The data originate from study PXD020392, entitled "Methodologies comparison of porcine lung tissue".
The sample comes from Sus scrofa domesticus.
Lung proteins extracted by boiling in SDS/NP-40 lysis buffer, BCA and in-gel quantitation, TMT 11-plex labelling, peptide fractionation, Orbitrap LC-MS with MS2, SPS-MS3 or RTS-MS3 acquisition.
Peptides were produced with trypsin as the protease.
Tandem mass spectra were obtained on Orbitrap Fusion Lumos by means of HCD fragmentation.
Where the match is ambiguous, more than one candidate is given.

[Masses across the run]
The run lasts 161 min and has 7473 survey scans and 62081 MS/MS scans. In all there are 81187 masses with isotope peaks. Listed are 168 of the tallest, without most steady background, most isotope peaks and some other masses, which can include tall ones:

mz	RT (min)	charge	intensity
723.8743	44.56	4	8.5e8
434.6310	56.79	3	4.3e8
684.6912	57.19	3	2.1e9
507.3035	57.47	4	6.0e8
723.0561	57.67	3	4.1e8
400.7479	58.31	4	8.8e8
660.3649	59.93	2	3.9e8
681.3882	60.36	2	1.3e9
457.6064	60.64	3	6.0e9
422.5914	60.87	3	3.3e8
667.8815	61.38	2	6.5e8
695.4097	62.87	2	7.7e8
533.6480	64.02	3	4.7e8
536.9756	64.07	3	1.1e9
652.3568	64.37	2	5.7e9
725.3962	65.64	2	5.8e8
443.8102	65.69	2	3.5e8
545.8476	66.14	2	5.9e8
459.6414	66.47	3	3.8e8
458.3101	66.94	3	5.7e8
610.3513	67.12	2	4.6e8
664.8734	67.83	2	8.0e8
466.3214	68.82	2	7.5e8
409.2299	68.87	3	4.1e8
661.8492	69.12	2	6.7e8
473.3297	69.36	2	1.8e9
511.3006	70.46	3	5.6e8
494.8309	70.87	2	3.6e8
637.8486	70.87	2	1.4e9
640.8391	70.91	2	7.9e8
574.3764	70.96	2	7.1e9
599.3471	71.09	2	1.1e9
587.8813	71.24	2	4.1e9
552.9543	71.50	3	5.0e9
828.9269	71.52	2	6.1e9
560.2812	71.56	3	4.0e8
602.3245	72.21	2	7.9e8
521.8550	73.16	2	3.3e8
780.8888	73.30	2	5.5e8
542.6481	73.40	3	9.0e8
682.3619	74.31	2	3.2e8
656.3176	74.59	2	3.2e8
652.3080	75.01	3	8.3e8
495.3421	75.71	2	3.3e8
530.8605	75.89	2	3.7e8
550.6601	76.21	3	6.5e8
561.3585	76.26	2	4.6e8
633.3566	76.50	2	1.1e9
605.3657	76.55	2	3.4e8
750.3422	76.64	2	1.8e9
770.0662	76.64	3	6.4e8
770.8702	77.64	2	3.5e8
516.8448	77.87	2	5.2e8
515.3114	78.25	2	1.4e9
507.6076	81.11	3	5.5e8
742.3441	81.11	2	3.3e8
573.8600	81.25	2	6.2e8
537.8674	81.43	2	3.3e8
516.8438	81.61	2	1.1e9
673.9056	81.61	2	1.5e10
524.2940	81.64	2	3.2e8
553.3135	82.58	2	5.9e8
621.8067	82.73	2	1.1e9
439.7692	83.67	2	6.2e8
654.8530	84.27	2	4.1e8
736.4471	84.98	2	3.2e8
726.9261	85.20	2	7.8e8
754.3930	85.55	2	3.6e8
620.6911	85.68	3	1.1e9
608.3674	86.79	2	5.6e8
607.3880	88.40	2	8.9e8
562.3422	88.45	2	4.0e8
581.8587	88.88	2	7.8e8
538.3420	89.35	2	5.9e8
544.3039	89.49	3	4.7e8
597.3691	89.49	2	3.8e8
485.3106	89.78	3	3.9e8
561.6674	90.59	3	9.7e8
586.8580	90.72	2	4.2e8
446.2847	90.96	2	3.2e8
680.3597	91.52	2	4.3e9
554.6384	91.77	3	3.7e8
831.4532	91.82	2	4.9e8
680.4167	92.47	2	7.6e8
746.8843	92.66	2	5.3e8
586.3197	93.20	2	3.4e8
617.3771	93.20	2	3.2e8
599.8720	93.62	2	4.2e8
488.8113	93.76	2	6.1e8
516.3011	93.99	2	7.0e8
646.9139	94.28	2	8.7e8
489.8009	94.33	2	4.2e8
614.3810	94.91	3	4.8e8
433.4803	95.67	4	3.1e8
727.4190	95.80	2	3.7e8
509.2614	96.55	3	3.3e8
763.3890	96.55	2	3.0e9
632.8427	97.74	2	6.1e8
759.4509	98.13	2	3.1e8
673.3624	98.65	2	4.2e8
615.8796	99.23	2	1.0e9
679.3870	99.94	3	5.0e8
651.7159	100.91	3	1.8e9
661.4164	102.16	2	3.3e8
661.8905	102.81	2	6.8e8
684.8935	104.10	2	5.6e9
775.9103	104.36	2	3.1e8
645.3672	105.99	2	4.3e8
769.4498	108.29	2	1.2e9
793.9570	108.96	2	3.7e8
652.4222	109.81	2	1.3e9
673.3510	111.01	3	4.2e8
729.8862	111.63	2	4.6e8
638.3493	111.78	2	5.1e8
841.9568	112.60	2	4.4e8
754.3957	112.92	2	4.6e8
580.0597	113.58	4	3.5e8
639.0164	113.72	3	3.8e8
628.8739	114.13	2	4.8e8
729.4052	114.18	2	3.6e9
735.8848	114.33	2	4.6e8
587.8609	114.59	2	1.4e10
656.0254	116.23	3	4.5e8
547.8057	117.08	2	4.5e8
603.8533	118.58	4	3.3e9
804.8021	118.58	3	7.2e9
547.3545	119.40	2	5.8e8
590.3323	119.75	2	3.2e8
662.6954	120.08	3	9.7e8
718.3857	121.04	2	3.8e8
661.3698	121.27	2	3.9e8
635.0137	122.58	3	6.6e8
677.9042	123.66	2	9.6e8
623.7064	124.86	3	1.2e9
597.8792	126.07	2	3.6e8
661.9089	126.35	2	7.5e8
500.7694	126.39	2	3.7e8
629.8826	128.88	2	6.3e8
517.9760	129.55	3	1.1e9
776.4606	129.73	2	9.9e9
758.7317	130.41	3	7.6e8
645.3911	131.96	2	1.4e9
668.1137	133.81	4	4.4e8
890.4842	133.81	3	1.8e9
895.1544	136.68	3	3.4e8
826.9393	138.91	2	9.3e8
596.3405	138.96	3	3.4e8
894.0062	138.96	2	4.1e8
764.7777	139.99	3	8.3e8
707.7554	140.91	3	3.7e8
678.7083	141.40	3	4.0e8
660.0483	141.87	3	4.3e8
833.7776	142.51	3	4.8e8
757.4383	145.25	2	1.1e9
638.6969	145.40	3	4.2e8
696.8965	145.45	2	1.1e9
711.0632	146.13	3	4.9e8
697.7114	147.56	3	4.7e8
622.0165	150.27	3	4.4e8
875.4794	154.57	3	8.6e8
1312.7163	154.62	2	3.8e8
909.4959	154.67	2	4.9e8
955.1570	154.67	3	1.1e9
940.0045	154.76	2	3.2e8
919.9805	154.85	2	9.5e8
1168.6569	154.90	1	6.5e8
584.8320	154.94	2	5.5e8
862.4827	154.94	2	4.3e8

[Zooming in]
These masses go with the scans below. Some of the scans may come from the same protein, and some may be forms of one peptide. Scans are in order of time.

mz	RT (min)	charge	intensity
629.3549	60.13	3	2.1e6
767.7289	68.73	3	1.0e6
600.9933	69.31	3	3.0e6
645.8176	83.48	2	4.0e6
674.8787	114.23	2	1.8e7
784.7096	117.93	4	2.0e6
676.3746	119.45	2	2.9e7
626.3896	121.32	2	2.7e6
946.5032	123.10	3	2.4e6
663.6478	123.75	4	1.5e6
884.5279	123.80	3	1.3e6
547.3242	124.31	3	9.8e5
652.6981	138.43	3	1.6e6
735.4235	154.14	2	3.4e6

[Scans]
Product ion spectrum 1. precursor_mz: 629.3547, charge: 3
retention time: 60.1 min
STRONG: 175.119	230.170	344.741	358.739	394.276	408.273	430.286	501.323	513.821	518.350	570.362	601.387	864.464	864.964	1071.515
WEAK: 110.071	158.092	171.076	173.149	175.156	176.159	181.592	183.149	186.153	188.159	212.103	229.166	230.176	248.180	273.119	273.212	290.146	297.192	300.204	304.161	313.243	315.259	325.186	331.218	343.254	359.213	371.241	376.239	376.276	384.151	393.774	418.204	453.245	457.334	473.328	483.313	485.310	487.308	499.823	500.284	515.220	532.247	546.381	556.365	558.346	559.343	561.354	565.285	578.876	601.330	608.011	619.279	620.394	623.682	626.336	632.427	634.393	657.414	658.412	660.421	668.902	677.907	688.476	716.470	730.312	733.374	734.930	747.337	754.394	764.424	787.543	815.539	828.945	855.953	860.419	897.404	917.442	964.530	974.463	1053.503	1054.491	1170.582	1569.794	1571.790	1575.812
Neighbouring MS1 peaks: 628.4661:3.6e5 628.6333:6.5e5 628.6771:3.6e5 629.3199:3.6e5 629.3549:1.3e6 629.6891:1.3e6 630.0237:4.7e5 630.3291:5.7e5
Plausible peptides:
1) [TMT6plex]-EK[TMT6plex]VPGGLQSNQDR (confidence 0.99)
Explained peaks: 175.12 [y1], 290.15 [y2], 418.20 [y3], 532.25 [y4], 619.28 [y5], 747.34 [y6], 860.42 [y7], 917.44 [y8], 974.46 [y9], 1071.52 [y10], 1170.58 [y11], 764.42 [y12^2], 359.21 [b1], 716.47 [b2], 358.74 [b2^2], 815.54 [b3], 408.27 [b3^2], 485.31 [b5^2], 513.82 [b6^2], 570.36 [b7^2], 634.39 [b8^2], 677.91 [b9^2], 734.93 [b10^2], 158.09 [y1-NH3], 273.12 [y2-NH3], 515.22 [y4-NH3], 730.31 [y6-NH3], 1053.50 [y10-H2O], 1054.49 [y10-NH3], 561.35 [b7-H2O^2], 668.90 [b9-H2O^2], 331.22 [a1], 688.48 [a2], 787.54 [a3], 623.68 [precursor-NH3^3], 212.10 [int(PGG)], 325.19 [int(PGGL)], 453.25 [int(PGGLQ)], 230.17 [cleaved tag]

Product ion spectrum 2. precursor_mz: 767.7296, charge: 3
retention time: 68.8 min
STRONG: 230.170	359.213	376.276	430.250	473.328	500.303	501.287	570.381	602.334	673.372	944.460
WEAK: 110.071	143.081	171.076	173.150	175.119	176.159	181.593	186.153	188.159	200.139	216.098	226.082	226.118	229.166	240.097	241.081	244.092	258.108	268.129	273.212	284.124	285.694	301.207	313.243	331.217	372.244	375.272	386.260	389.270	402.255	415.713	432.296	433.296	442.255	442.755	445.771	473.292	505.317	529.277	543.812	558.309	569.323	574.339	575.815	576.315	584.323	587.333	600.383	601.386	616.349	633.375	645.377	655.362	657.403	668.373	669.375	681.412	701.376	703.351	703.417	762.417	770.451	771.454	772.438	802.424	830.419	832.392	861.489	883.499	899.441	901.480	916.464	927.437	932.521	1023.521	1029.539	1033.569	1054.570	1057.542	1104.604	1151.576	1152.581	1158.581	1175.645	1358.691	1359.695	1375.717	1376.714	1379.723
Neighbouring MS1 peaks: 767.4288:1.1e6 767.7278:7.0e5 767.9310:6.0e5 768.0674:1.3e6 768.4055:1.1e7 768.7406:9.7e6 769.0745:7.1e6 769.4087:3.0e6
Plausible peptides:
1) [TMT6plex]-AAQSNENLSDSQQEPPK[TMT6plex] (confidence 0.99)
Explained peaks: 376.28 [y1], 473.33 [y2], 570.38 [y3], 285.69 [y3^2], 301.21 [b1], 372.24 [b2], 500.30 [b3], 587.33 [b4], 701.38 [b5], 830.42 [b6], 944.46 [b7], 1057.54 [b8], 681.41 [y4-H2O], 569.32 [b4-H2O], 927.44 [b7-NH3], 273.21 [a1], 802.42 [a6], 916.46 [a7], 230.17 [cleaved tag]
Probably mixed in: [TMT6plex]-EAATAVEQEK[TMT6plex], 2+, precursor 767.43. Ions: 430.25 [b2], 501.29 [b3], 505.32 [y2], 602.33 [b4], 633.38 [y3], 673.37 [b5], 762.42 [y4], 772.44 [b6], 861.49 [y5], 901.48 [b7], 932.52 [y6], 1029.54 [b8], 1033.57 [y7], 1104.60 [y8], 1158.58 [b9], 1175.65 [y9]

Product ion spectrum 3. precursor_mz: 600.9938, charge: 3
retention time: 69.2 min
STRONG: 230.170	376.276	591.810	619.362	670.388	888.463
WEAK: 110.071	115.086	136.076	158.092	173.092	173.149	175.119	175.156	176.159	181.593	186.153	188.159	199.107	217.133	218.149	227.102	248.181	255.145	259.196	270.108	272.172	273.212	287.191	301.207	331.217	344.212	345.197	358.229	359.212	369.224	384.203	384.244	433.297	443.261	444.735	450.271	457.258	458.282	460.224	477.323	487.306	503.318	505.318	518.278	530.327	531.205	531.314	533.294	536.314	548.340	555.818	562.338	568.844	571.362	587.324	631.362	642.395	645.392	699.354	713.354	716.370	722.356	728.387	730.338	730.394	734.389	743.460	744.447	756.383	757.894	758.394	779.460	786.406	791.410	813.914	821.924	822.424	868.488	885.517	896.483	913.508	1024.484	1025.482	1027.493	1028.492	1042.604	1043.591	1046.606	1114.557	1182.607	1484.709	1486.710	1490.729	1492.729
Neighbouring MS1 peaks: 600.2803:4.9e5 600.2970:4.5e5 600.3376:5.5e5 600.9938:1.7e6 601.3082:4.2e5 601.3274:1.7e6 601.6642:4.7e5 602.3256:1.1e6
Plausible peptides:
1) [TMT6plex]-GPFRPEPGDGGEK[TMT6plex] (confidence 0.99)
Explained peaks: 376.28 [y1], 505.32 [y2], 562.34 [y3], 619.36 [y4], 734.39 [y5], 791.41 [y6], 888.46 [y7], 444.74 [y7^2], 1114.56 [y9], 757.89 [y12^2], 287.19 [b1], 384.24 [b2], 531.31 [b3], 344.21 [b4^2], 913.51 [b6], 457.26 [b6^2], 1182.61 [b9], 591.81 [b9^2], 713.35 [b12^2], 487.31 [y2-H2O], 670.39 [b4-NH3], 896.48 [b6-NH3], 259.20 [a1], 503.32 [a3], 885.52 [a6], 270.11 [int(PGD)], 230.17 [cleaved tag], 758.39 [y12^2 isotope]

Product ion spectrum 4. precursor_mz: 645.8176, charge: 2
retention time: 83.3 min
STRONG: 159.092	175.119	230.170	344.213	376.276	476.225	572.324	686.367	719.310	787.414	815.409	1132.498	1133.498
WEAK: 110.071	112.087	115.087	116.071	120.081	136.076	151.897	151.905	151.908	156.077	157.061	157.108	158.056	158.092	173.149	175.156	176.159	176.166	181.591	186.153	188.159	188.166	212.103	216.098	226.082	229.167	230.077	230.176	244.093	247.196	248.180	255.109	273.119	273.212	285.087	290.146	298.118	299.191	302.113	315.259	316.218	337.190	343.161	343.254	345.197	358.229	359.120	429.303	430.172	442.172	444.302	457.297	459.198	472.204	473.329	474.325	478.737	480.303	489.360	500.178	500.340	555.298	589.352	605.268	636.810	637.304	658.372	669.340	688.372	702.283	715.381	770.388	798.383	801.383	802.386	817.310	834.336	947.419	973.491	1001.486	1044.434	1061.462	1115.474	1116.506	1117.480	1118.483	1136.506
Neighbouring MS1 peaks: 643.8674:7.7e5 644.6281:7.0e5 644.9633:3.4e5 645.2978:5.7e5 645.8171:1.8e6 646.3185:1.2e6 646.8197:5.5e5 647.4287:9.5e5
Plausible peptides:
1) [TMT6plex]-NLDNEWDR (confidence 0.99)
Explained peaks: 175.12 [y1], 290.15 [y2], 476.23 [y3], 605.27 [y4], 719.31 [y5], 834.34 [y6], 947.42 [y7], 344.21 [b1], 457.30 [b2], 572.32 [b3], 686.37 [b4], 815.41 [b5], 1001.49 [b6], 1116.51 [b7], 157.11 [y1-H2O], 158.09 [y1-NH3], 273.12 [y2-NH3], 459.20 [y3-NH3], 702.28 [y5-NH3], 817.31 [y6-NH3], 555.30 [b3-NH3], 669.34 [b4-NH3], 798.38 [b5-NH3], 316.22 [a1], 429.30 [a2], 658.37 [a4], 787.41 [a5], 973.49 [a6], 636.81 [precursor-H2O^2], 637.30 [precursor-NH3^2], 216.10 [int(NE-CO)], 226.08 [int(NE-H2O)], 230.08 [int(DN)], 244.09 [int(NE)], 302.11 [int(WD)], 343.16 [int(LDN)], 359.12 [int(DNE)], 430.17 [int(NEW)], 472.20 [int(LDNE)], 112.09 [imm R-NH3], 159.09 [imm W], 230.17 [cleaved tag]

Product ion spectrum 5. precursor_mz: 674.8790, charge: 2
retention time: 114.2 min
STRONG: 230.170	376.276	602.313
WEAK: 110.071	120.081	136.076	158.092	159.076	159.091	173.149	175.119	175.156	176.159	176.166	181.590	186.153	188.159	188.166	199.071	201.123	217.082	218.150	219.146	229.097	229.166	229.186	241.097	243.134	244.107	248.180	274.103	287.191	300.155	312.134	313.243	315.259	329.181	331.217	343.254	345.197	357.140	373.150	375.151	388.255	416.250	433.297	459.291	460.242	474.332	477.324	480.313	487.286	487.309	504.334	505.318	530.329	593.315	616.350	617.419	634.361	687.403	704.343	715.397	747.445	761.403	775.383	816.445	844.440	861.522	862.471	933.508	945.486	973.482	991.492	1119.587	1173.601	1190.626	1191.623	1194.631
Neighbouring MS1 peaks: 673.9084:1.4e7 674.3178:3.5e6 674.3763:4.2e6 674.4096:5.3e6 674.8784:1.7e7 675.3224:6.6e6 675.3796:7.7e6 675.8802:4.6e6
Plausible peptides:
1) [TMT6plex]-WADLEEK[TMT6plex] (confidence 0.99)
Explained peaks: 376.28 [y1], 505.32 [y2], 634.36 [y3], 747.45 [y4], 862.47 [y5], 933.51 [y6], 416.25 [b1], 487.29 [b2], 602.31 [b3], 715.40 [b4], 844.44 [b5], 973.48 [b6], 487.31 [y2-H2O], 616.35 [y3-H2O], 388.26 [a1], 459.29 [a2], 687.40 [a4], 816.45 [a5], 945.49 [a6], 243.13 [int(LE)], 300.16 [int(ADL)], 159.09 [imm W], 230.17 [cleaved tag]

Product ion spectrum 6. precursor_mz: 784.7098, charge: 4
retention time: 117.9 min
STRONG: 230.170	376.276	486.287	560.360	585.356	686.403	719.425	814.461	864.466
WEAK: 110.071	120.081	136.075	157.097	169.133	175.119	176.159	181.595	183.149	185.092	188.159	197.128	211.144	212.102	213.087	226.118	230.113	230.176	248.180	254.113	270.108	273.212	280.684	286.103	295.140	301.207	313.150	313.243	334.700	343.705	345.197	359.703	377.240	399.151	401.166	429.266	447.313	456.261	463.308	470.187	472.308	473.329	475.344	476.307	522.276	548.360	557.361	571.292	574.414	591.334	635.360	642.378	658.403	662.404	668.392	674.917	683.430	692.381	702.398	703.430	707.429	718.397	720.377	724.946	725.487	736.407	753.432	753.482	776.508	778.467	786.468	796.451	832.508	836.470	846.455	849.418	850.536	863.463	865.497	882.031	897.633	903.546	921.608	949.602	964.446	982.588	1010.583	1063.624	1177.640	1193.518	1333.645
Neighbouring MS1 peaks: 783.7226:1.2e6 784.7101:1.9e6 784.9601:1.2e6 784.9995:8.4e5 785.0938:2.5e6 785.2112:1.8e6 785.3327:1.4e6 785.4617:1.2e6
Plausible peptides:
1) [TMT6plex]-AQGVTQPVPLANK[TMT6plex]PVPSQSAFPSK[TMT6plex] (confidence 0.99)
Explained peaks: 376.28 [y1], 463.31 [y2], 560.36 [y3], 280.68 [y3^2], 707.43 [y4], 778.47 [y5], 865.50 [y6], 1177.64 [y9], 1063.62 [y16^2], 301.21 [b1], 429.27 [b2], 486.29 [b3], 585.36 [b4], 686.40 [b5], 814.46 [b6], 1010.58 [b8], 882.03 [b13^2], 668.39 [b5-H2O], 796.45 [b6-H2O], 273.21 [a1], 557.36 [a4], 786.47 [a6], 982.59 [a8], 295.14 [int(PSQ-H2O)], 313.15 [int(PSQ)], 753.48 [int(PLANK[TMT6plex])], 850.54 [int(PLANK[TMT6plex]P)], 120.08 [imm F], 230.17 [cleaved tag]

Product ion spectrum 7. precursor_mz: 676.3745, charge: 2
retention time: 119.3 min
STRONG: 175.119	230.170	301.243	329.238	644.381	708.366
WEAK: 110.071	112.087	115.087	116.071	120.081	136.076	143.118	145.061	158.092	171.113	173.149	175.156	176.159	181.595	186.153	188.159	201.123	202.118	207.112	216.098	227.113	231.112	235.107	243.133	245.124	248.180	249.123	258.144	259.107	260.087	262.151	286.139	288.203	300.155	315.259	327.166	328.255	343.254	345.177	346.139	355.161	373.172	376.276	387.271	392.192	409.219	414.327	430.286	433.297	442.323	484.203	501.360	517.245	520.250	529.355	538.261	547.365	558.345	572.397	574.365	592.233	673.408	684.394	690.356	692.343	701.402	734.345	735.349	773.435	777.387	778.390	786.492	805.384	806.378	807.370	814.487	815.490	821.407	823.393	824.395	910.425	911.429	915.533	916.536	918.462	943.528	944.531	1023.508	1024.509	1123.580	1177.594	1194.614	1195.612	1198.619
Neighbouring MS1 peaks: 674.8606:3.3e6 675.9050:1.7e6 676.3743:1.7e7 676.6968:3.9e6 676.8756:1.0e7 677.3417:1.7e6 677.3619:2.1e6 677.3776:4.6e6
Plausible peptides:
1) [TMT6plex]-VLSN[Deamidated]GIEFSR (confidence 0.99)
Explained peaks: 175.12 [y1], 262.15 [y2], 409.22 [y3], 538.26 [y4], 708.37 [y6], 823.39 [y7], 910.43 [y8], 1023.51 [y9], 329.24 [b1], 442.32 [b2], 529.36 [b3], 644.38 [b4], 701.40 [b5], 814.49 [b6], 943.53 [b7], 158.09 [y1-NH3], 245.12 [y2-NH3], 392.19 [y3-NH3], 520.25 [y4-H2O], 690.36 [y6-H2O], 805.38 [y7-H2O], 301.24 [a1], 414.33 [a2], 501.36 [a3], 673.41 [a5], 786.49 [a6], 915.53 [a7], 143.12 [int(GI-CO)], 171.11 [int(GI)], 201.12 [int(LS)], 207.11 [int(FS-CO)], 235.11 [int(FS)], 243.13 [int(IE)], 260.09 [int(SN[Deamidated]G)], 286.14 [int(N[Deamidated]GI)], 300.16 [int(GIE)], 373.17 [int(LSN[Deamidated]G)], 112.09 [imm R-NH3], 120.08 [imm F], 230.17 [cleaved tag], 824.40 [y7 isotope], 911.43 [y8 isotope]

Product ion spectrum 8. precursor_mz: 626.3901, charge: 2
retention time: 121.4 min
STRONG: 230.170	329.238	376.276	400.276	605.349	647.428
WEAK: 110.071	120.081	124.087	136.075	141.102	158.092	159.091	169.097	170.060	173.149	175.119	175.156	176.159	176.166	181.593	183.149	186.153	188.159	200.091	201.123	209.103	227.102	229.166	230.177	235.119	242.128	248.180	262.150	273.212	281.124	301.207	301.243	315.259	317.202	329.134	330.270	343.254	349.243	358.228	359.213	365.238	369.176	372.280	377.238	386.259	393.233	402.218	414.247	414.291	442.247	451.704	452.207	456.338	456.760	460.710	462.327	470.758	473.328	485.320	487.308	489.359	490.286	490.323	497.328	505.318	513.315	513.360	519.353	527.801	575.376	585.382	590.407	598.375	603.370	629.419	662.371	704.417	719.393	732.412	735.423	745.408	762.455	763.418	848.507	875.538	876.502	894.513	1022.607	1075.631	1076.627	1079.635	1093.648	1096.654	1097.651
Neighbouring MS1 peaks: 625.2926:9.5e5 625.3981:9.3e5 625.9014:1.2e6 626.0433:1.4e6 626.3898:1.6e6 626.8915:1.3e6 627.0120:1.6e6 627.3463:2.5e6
Plausible peptides:
1) [TMT6plex]-FLDGTLK[TMT6plex] (confidence 0.99)
Explained peaks: 376.28 [y1], 489.36 [y2], 590.41 [y3], 647.43 [y4], 762.46 [y5], 875.54 [y6], 377.24 [b1], 490.32 [b2], 605.35 [b3], 662.37 [b4], 763.42 [b5], 876.50 [b6], 629.42 [y4-H2O], 745.41 [b5-H2O], 349.24 [a1], 462.33 [a2], 735.42 [a5], 848.51 [a6], 120.08 [imm F], 230.17 [cleaved tag]

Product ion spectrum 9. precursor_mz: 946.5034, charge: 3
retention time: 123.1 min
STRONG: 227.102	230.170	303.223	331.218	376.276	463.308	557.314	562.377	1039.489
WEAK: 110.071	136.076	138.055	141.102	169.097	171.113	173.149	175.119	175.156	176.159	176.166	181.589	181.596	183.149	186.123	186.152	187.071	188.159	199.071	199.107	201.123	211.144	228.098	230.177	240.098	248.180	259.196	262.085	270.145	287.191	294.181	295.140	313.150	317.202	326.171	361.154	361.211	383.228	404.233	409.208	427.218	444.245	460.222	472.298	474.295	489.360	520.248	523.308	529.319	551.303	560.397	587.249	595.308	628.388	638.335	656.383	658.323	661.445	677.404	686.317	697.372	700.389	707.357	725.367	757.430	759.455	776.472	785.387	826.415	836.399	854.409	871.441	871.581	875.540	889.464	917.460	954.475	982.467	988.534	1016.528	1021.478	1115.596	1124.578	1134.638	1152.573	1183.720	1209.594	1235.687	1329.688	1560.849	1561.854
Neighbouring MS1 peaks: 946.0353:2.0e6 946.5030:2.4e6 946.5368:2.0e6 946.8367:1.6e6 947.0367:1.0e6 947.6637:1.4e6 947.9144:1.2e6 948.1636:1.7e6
Plausible peptides:
1) [TMT6plex]-SSFSSEQGLGESSAAPSQPITAIK[TMT6plex] (confidence 0.99)
Explained peaks: 376.28 [y1], 489.36 [y2], 560.40 [y3], 661.45 [y4], 871.58 [y6], 1183.72 [y9], 317.20 [b1], 404.23 [b2], 551.30 [b3], 638.34 [b4], 725.37 [b5], 854.41 [b6], 982.47 [b7], 1039.49 [b8], 1152.57 [b9], 1209.59 [b10], 707.36 [b5-H2O], 836.40 [b6-H2O], 1021.48 [b8-H2O], 523.31 [a3], 697.37 [a5], 826.42 [a6], 954.48 [a7], 1124.58 [a9], 295.14 [int(PSQ-H2O)], 313.15 [int(PSQ)], 383.23 [int(PITA)], 230.17 [cleaved tag]

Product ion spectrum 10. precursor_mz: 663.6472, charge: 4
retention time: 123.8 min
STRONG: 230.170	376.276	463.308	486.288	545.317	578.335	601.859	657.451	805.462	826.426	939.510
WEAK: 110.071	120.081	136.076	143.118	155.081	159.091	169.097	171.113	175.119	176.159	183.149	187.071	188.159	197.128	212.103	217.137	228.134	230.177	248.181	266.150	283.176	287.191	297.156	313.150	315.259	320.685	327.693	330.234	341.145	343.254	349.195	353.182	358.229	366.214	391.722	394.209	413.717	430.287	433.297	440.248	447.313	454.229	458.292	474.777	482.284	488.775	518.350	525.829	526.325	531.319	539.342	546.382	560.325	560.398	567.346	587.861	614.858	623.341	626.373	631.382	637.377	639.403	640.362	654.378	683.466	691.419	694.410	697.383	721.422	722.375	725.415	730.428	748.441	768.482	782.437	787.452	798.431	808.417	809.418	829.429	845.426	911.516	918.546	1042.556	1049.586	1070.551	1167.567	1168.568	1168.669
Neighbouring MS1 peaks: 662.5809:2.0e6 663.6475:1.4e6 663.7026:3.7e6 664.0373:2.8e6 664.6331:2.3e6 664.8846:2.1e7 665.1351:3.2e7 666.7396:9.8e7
Plausible peptides:
1) [TMT6plex]-SLHSAGPPLLAVSAAPPAQPLAK[TMT6plex] (confidence 0.99)
Explained peaks: 376.28 [y1], 447.31 [y2], 560.40 [y3], 657.45 [y4], 525.83 [y8^2], 430.29 [b2], 567.35 [b3], 654.38 [b4], 327.69 [b4^2], 725.42 [b5], 782.44 [b6], 391.72 [b6^2], 440.25 [b7^2], 488.78 [b8^2], 545.32 [b9^2], 601.86 [b10^2], 637.38 [b11^2], 730.43 [b13^2], 768.48 [y5-NH3], 631.38 [y11-H2O^2], 721.42 [b13-H2O^2], 266.15 [int(APP)], 297.16 [int(PAQ)], 313.15 [int(SAGP)], 394.21 [int(PPAQ)], 110.07 [imm H], 230.17 [cleaved tag]

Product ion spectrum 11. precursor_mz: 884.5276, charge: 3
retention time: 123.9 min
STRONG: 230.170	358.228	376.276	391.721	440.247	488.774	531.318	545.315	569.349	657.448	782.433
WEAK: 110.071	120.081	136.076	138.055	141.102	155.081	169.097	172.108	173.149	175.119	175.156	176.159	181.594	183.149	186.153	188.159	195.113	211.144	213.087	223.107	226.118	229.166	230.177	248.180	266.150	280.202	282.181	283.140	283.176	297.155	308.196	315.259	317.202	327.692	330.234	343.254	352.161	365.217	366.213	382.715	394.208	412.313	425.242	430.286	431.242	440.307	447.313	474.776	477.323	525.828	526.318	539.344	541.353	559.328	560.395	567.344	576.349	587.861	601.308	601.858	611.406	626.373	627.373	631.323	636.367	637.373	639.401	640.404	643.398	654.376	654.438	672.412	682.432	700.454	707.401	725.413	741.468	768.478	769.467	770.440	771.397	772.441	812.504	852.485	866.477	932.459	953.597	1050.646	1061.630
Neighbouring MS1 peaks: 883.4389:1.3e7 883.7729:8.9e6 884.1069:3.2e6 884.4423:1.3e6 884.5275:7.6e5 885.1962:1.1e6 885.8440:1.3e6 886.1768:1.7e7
The same neutral mass as scan 10, in a different charge state and at about the same time. The peaks in common include that scan's b9^2, b10^2, b11^2, y1, y2, y3, y4 and y8^2.
Plausible peptides:
1) [TMT6plex]-SLHSAGPPLLAVSAAPPAQPLAK[TMT6plex] (confidence 0.99)
Explained peaks: 376.28 [y1], 447.31 [y2], 560.40 [y3], 657.45 [y4], 953.60 [y7], 1050.65 [y8], 525.83 [y8^2], 317.20 [b1], 430.29 [b2], 567.34 [b3], 654.38 [b4], 327.69 [b4^2], 725.41 [b5], 782.43 [b6], 391.72 [b6^2], 440.25 [b7^2], 488.77 [b8^2], 545.32 [b9^2], 601.86 [b10^2], 637.37 [b11^2], 768.48 [y5-NH3], 636.37 [b4-H2O], 707.40 [b5-H2O], 382.72 [b6-H2O^2], 431.24 [b7-H2O^2], 539.34 [a3], 226.12 [int(AGP)], 266.15 [int(APP)], 282.18 [int(PLA)], 297.16 [int(PAQ)], 308.20 [int(PPL)], 365.22 [int(GPPL)], 394.21 [int(PPAQ)], 110.07 [imm H], 230.17 [cleaved tag]

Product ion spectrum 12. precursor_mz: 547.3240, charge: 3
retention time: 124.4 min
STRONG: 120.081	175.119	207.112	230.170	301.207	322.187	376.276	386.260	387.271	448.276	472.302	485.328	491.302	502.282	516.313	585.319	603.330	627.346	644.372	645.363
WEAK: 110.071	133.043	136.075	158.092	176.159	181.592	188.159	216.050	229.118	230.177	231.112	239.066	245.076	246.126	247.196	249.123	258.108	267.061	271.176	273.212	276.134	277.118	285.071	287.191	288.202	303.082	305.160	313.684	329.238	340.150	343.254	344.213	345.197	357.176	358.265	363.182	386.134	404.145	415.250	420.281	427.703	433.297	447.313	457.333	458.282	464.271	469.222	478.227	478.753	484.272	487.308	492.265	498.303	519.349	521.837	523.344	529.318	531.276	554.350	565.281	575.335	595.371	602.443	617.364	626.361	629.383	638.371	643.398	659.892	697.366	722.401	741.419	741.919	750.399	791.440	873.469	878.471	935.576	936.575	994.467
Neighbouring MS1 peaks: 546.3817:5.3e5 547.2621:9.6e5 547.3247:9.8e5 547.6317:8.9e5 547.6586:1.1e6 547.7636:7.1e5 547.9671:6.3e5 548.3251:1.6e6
Plausible peptides:
1) [TMT6plex]-K[TMT6plex]LQDVFEFR (confidence 0.98)
Explained peaks: 175.12 [y1], 322.19 [y2], 697.37 [y5], 472.30 [b4^2], 521.84 [b5^2], 595.37 [b6^2], 659.89 [b7^2], 158.09 [y1-NH3], 305.16 [y2-NH3], 120.08 [imm F], 230.17 [cleaved tag]

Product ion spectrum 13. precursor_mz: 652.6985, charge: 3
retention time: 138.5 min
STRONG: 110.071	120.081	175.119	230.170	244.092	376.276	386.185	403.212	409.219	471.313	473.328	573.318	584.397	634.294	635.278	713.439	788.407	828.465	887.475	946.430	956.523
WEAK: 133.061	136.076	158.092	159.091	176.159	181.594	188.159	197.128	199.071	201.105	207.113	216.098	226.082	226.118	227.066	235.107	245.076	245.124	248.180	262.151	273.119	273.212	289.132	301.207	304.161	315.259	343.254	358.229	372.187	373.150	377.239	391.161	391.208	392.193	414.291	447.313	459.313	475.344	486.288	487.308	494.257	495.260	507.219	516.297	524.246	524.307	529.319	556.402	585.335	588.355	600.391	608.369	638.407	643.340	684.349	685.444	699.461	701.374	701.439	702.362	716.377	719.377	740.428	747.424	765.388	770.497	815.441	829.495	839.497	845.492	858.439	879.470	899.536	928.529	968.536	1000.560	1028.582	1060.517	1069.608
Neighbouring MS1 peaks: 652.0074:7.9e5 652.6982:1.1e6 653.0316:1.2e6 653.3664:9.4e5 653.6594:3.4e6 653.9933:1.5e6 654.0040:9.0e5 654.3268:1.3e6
Plausible peptides:
1) [TMT6plex]-AIGLEDQIVSQGIPMR (confidence 0.99)
Explained peaks: 175.12 [y1], 403.21 [y3], 516.30 [y4], 573.32 [y5], 701.37 [y6], 788.41 [y7], 887.48 [y8], 1000.56 [y9], 301.21 [b1], 414.29 [b2], 471.31 [b3], 584.40 [b4], 713.44 [b5], 828.47 [b6], 956.52 [b7], 1069.61 [b8], 158.09 [y1-NH3], 289.13 [y2-NH3], 386.19 [y3-NH3], 684.35 [y6-NH3], 273.21 [a1], 556.40 [a4], 685.44 [a5], 928.53 [a7], 273.12 [int(SQG)], 372.19 [int(VSQG)], 230.17 [cleaved tag]
Probably mixed in: [TMT6plex]-ASVITQVFHVPLEER, 3+, precursor 652.04. Ions: 304.16 [y2], 487.31 [b3], 600.39 [b4], 643.34 [y5], 701.44 [b5], 829.50 [b6], 879.47 [y7]

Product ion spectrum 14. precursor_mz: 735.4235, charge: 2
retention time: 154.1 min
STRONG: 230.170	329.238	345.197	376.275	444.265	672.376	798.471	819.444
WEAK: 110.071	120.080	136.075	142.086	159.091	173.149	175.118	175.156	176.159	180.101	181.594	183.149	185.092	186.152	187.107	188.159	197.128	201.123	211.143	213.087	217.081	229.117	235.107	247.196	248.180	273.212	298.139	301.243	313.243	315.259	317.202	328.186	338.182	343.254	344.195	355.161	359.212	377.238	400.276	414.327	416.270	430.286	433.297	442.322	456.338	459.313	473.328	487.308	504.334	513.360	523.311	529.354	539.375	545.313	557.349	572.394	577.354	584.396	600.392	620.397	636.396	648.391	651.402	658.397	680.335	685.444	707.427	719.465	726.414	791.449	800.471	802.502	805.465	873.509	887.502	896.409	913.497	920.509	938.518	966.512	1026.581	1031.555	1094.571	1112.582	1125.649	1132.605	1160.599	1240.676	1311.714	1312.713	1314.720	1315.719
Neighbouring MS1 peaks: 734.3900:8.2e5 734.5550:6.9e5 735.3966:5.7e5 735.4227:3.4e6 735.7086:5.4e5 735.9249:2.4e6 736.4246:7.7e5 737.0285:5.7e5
Plausible peptides:
1) [TMT6plex]-DVLDFFQK[TMT6plex] (confidence 0.99)
Explained peaks: 376.28 [y1], 504.33 [y2], 651.40 [y3], 798.47 [y4], 913.50 [y5], 1026.58 [y6], 1125.65 [y7], 345.20 [b1], 444.27 [b2], 557.35 [b3], 672.38 [b4], 819.44 [b5], 966.51 [b6], 1094.57 [b7], 487.31 [y2-NH3], 317.20 [a1], 416.27 [a2], 529.35 [a3], 791.45 [a5], 938.52 [a6], 726.41 [precursor-H2O^2], 201.12 [int(LD-CO)], 229.12 [int(LD)], 328.19 [int(VLD)], 120.08 [imm F], 230.17 [cleaved tag]

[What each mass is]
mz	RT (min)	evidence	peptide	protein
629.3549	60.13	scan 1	[TMT6plex]-EK[TMT6plex]VPGGLQSNQDR	YLPM1
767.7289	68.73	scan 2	[TMT6plex]-AAQSNENLSDSQQEPPK[TMT6plex]	YLPM1
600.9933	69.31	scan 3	[TMT6plex]-GPFRPEPGDGGEK[TMT6plex]	YLPM1
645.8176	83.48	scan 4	[TMT6plex]-NLDNEWDR	YLPM1
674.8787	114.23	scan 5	[TMT6plex]-WADLEEK[TMT6plex]	YLPM1
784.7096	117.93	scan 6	[TMT6plex]-AQGVTQPVPLANK[TMT6plex]PVPSQSAFPSK[TMT6plex]	YLPM1
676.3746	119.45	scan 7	[TMT6plex]-VLSN[Deamidated]GIEFSR	GALM
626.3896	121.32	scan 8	[TMT6plex]-FLDGTLK[TMT6plex]	GALM
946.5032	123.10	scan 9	[TMT6plex]-SSFSSEQGLGESSAAPSQPITAIK[TMT6plex]	YLPM1
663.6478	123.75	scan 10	[TMT6plex]-SLHSAGPPLLAVSAAPPAQPLAK[TMT6plex]	BRD2
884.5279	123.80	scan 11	[TMT6plex]-SLHSAGPPLLAVSAAPPAQPLAK[TMT6plex]	BRD2
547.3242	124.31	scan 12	[TMT6plex]-K[TMT6plex]LQDVFEFR	BRD2
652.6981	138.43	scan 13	[TMT6plex]-AIGLEDQIVSQGIPMR	KMO
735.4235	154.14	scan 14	[TMT6plex]-DVLDFFQK[TMT6plex]	KMO

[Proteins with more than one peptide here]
- Scans 1, 2, 3, 4, 5, 6 and 9: 7 peptides of YLP motif-containing protein 1 (YLPM1, A0A4X1TB76). These scans cover residues 713-736, 895-911, 938-961, 1092-1104, 1168-1180, 1304-1311 and 2104-2110 of its 2149 residues.
- Scans 7 and 8: 2 peptides of Galactose mutarotase (GALM, Q9GKX6). These scans cover residues 122-131 and 285-291 of its 342 residues.
- Scans 10, 11 and 12: 2 peptides of Bromodomain-containing protein 2 (BRD2, A0A8D0T6L6). These scans cover residues 253-275 and 473-481 of its 835 residues.
- Scans 13 and 14: 2 peptides of Kynurenine 3-monooxygenase (KMO, Q9MZS9). These scans cover residues 68-83 and 252-259 of its 471 residues.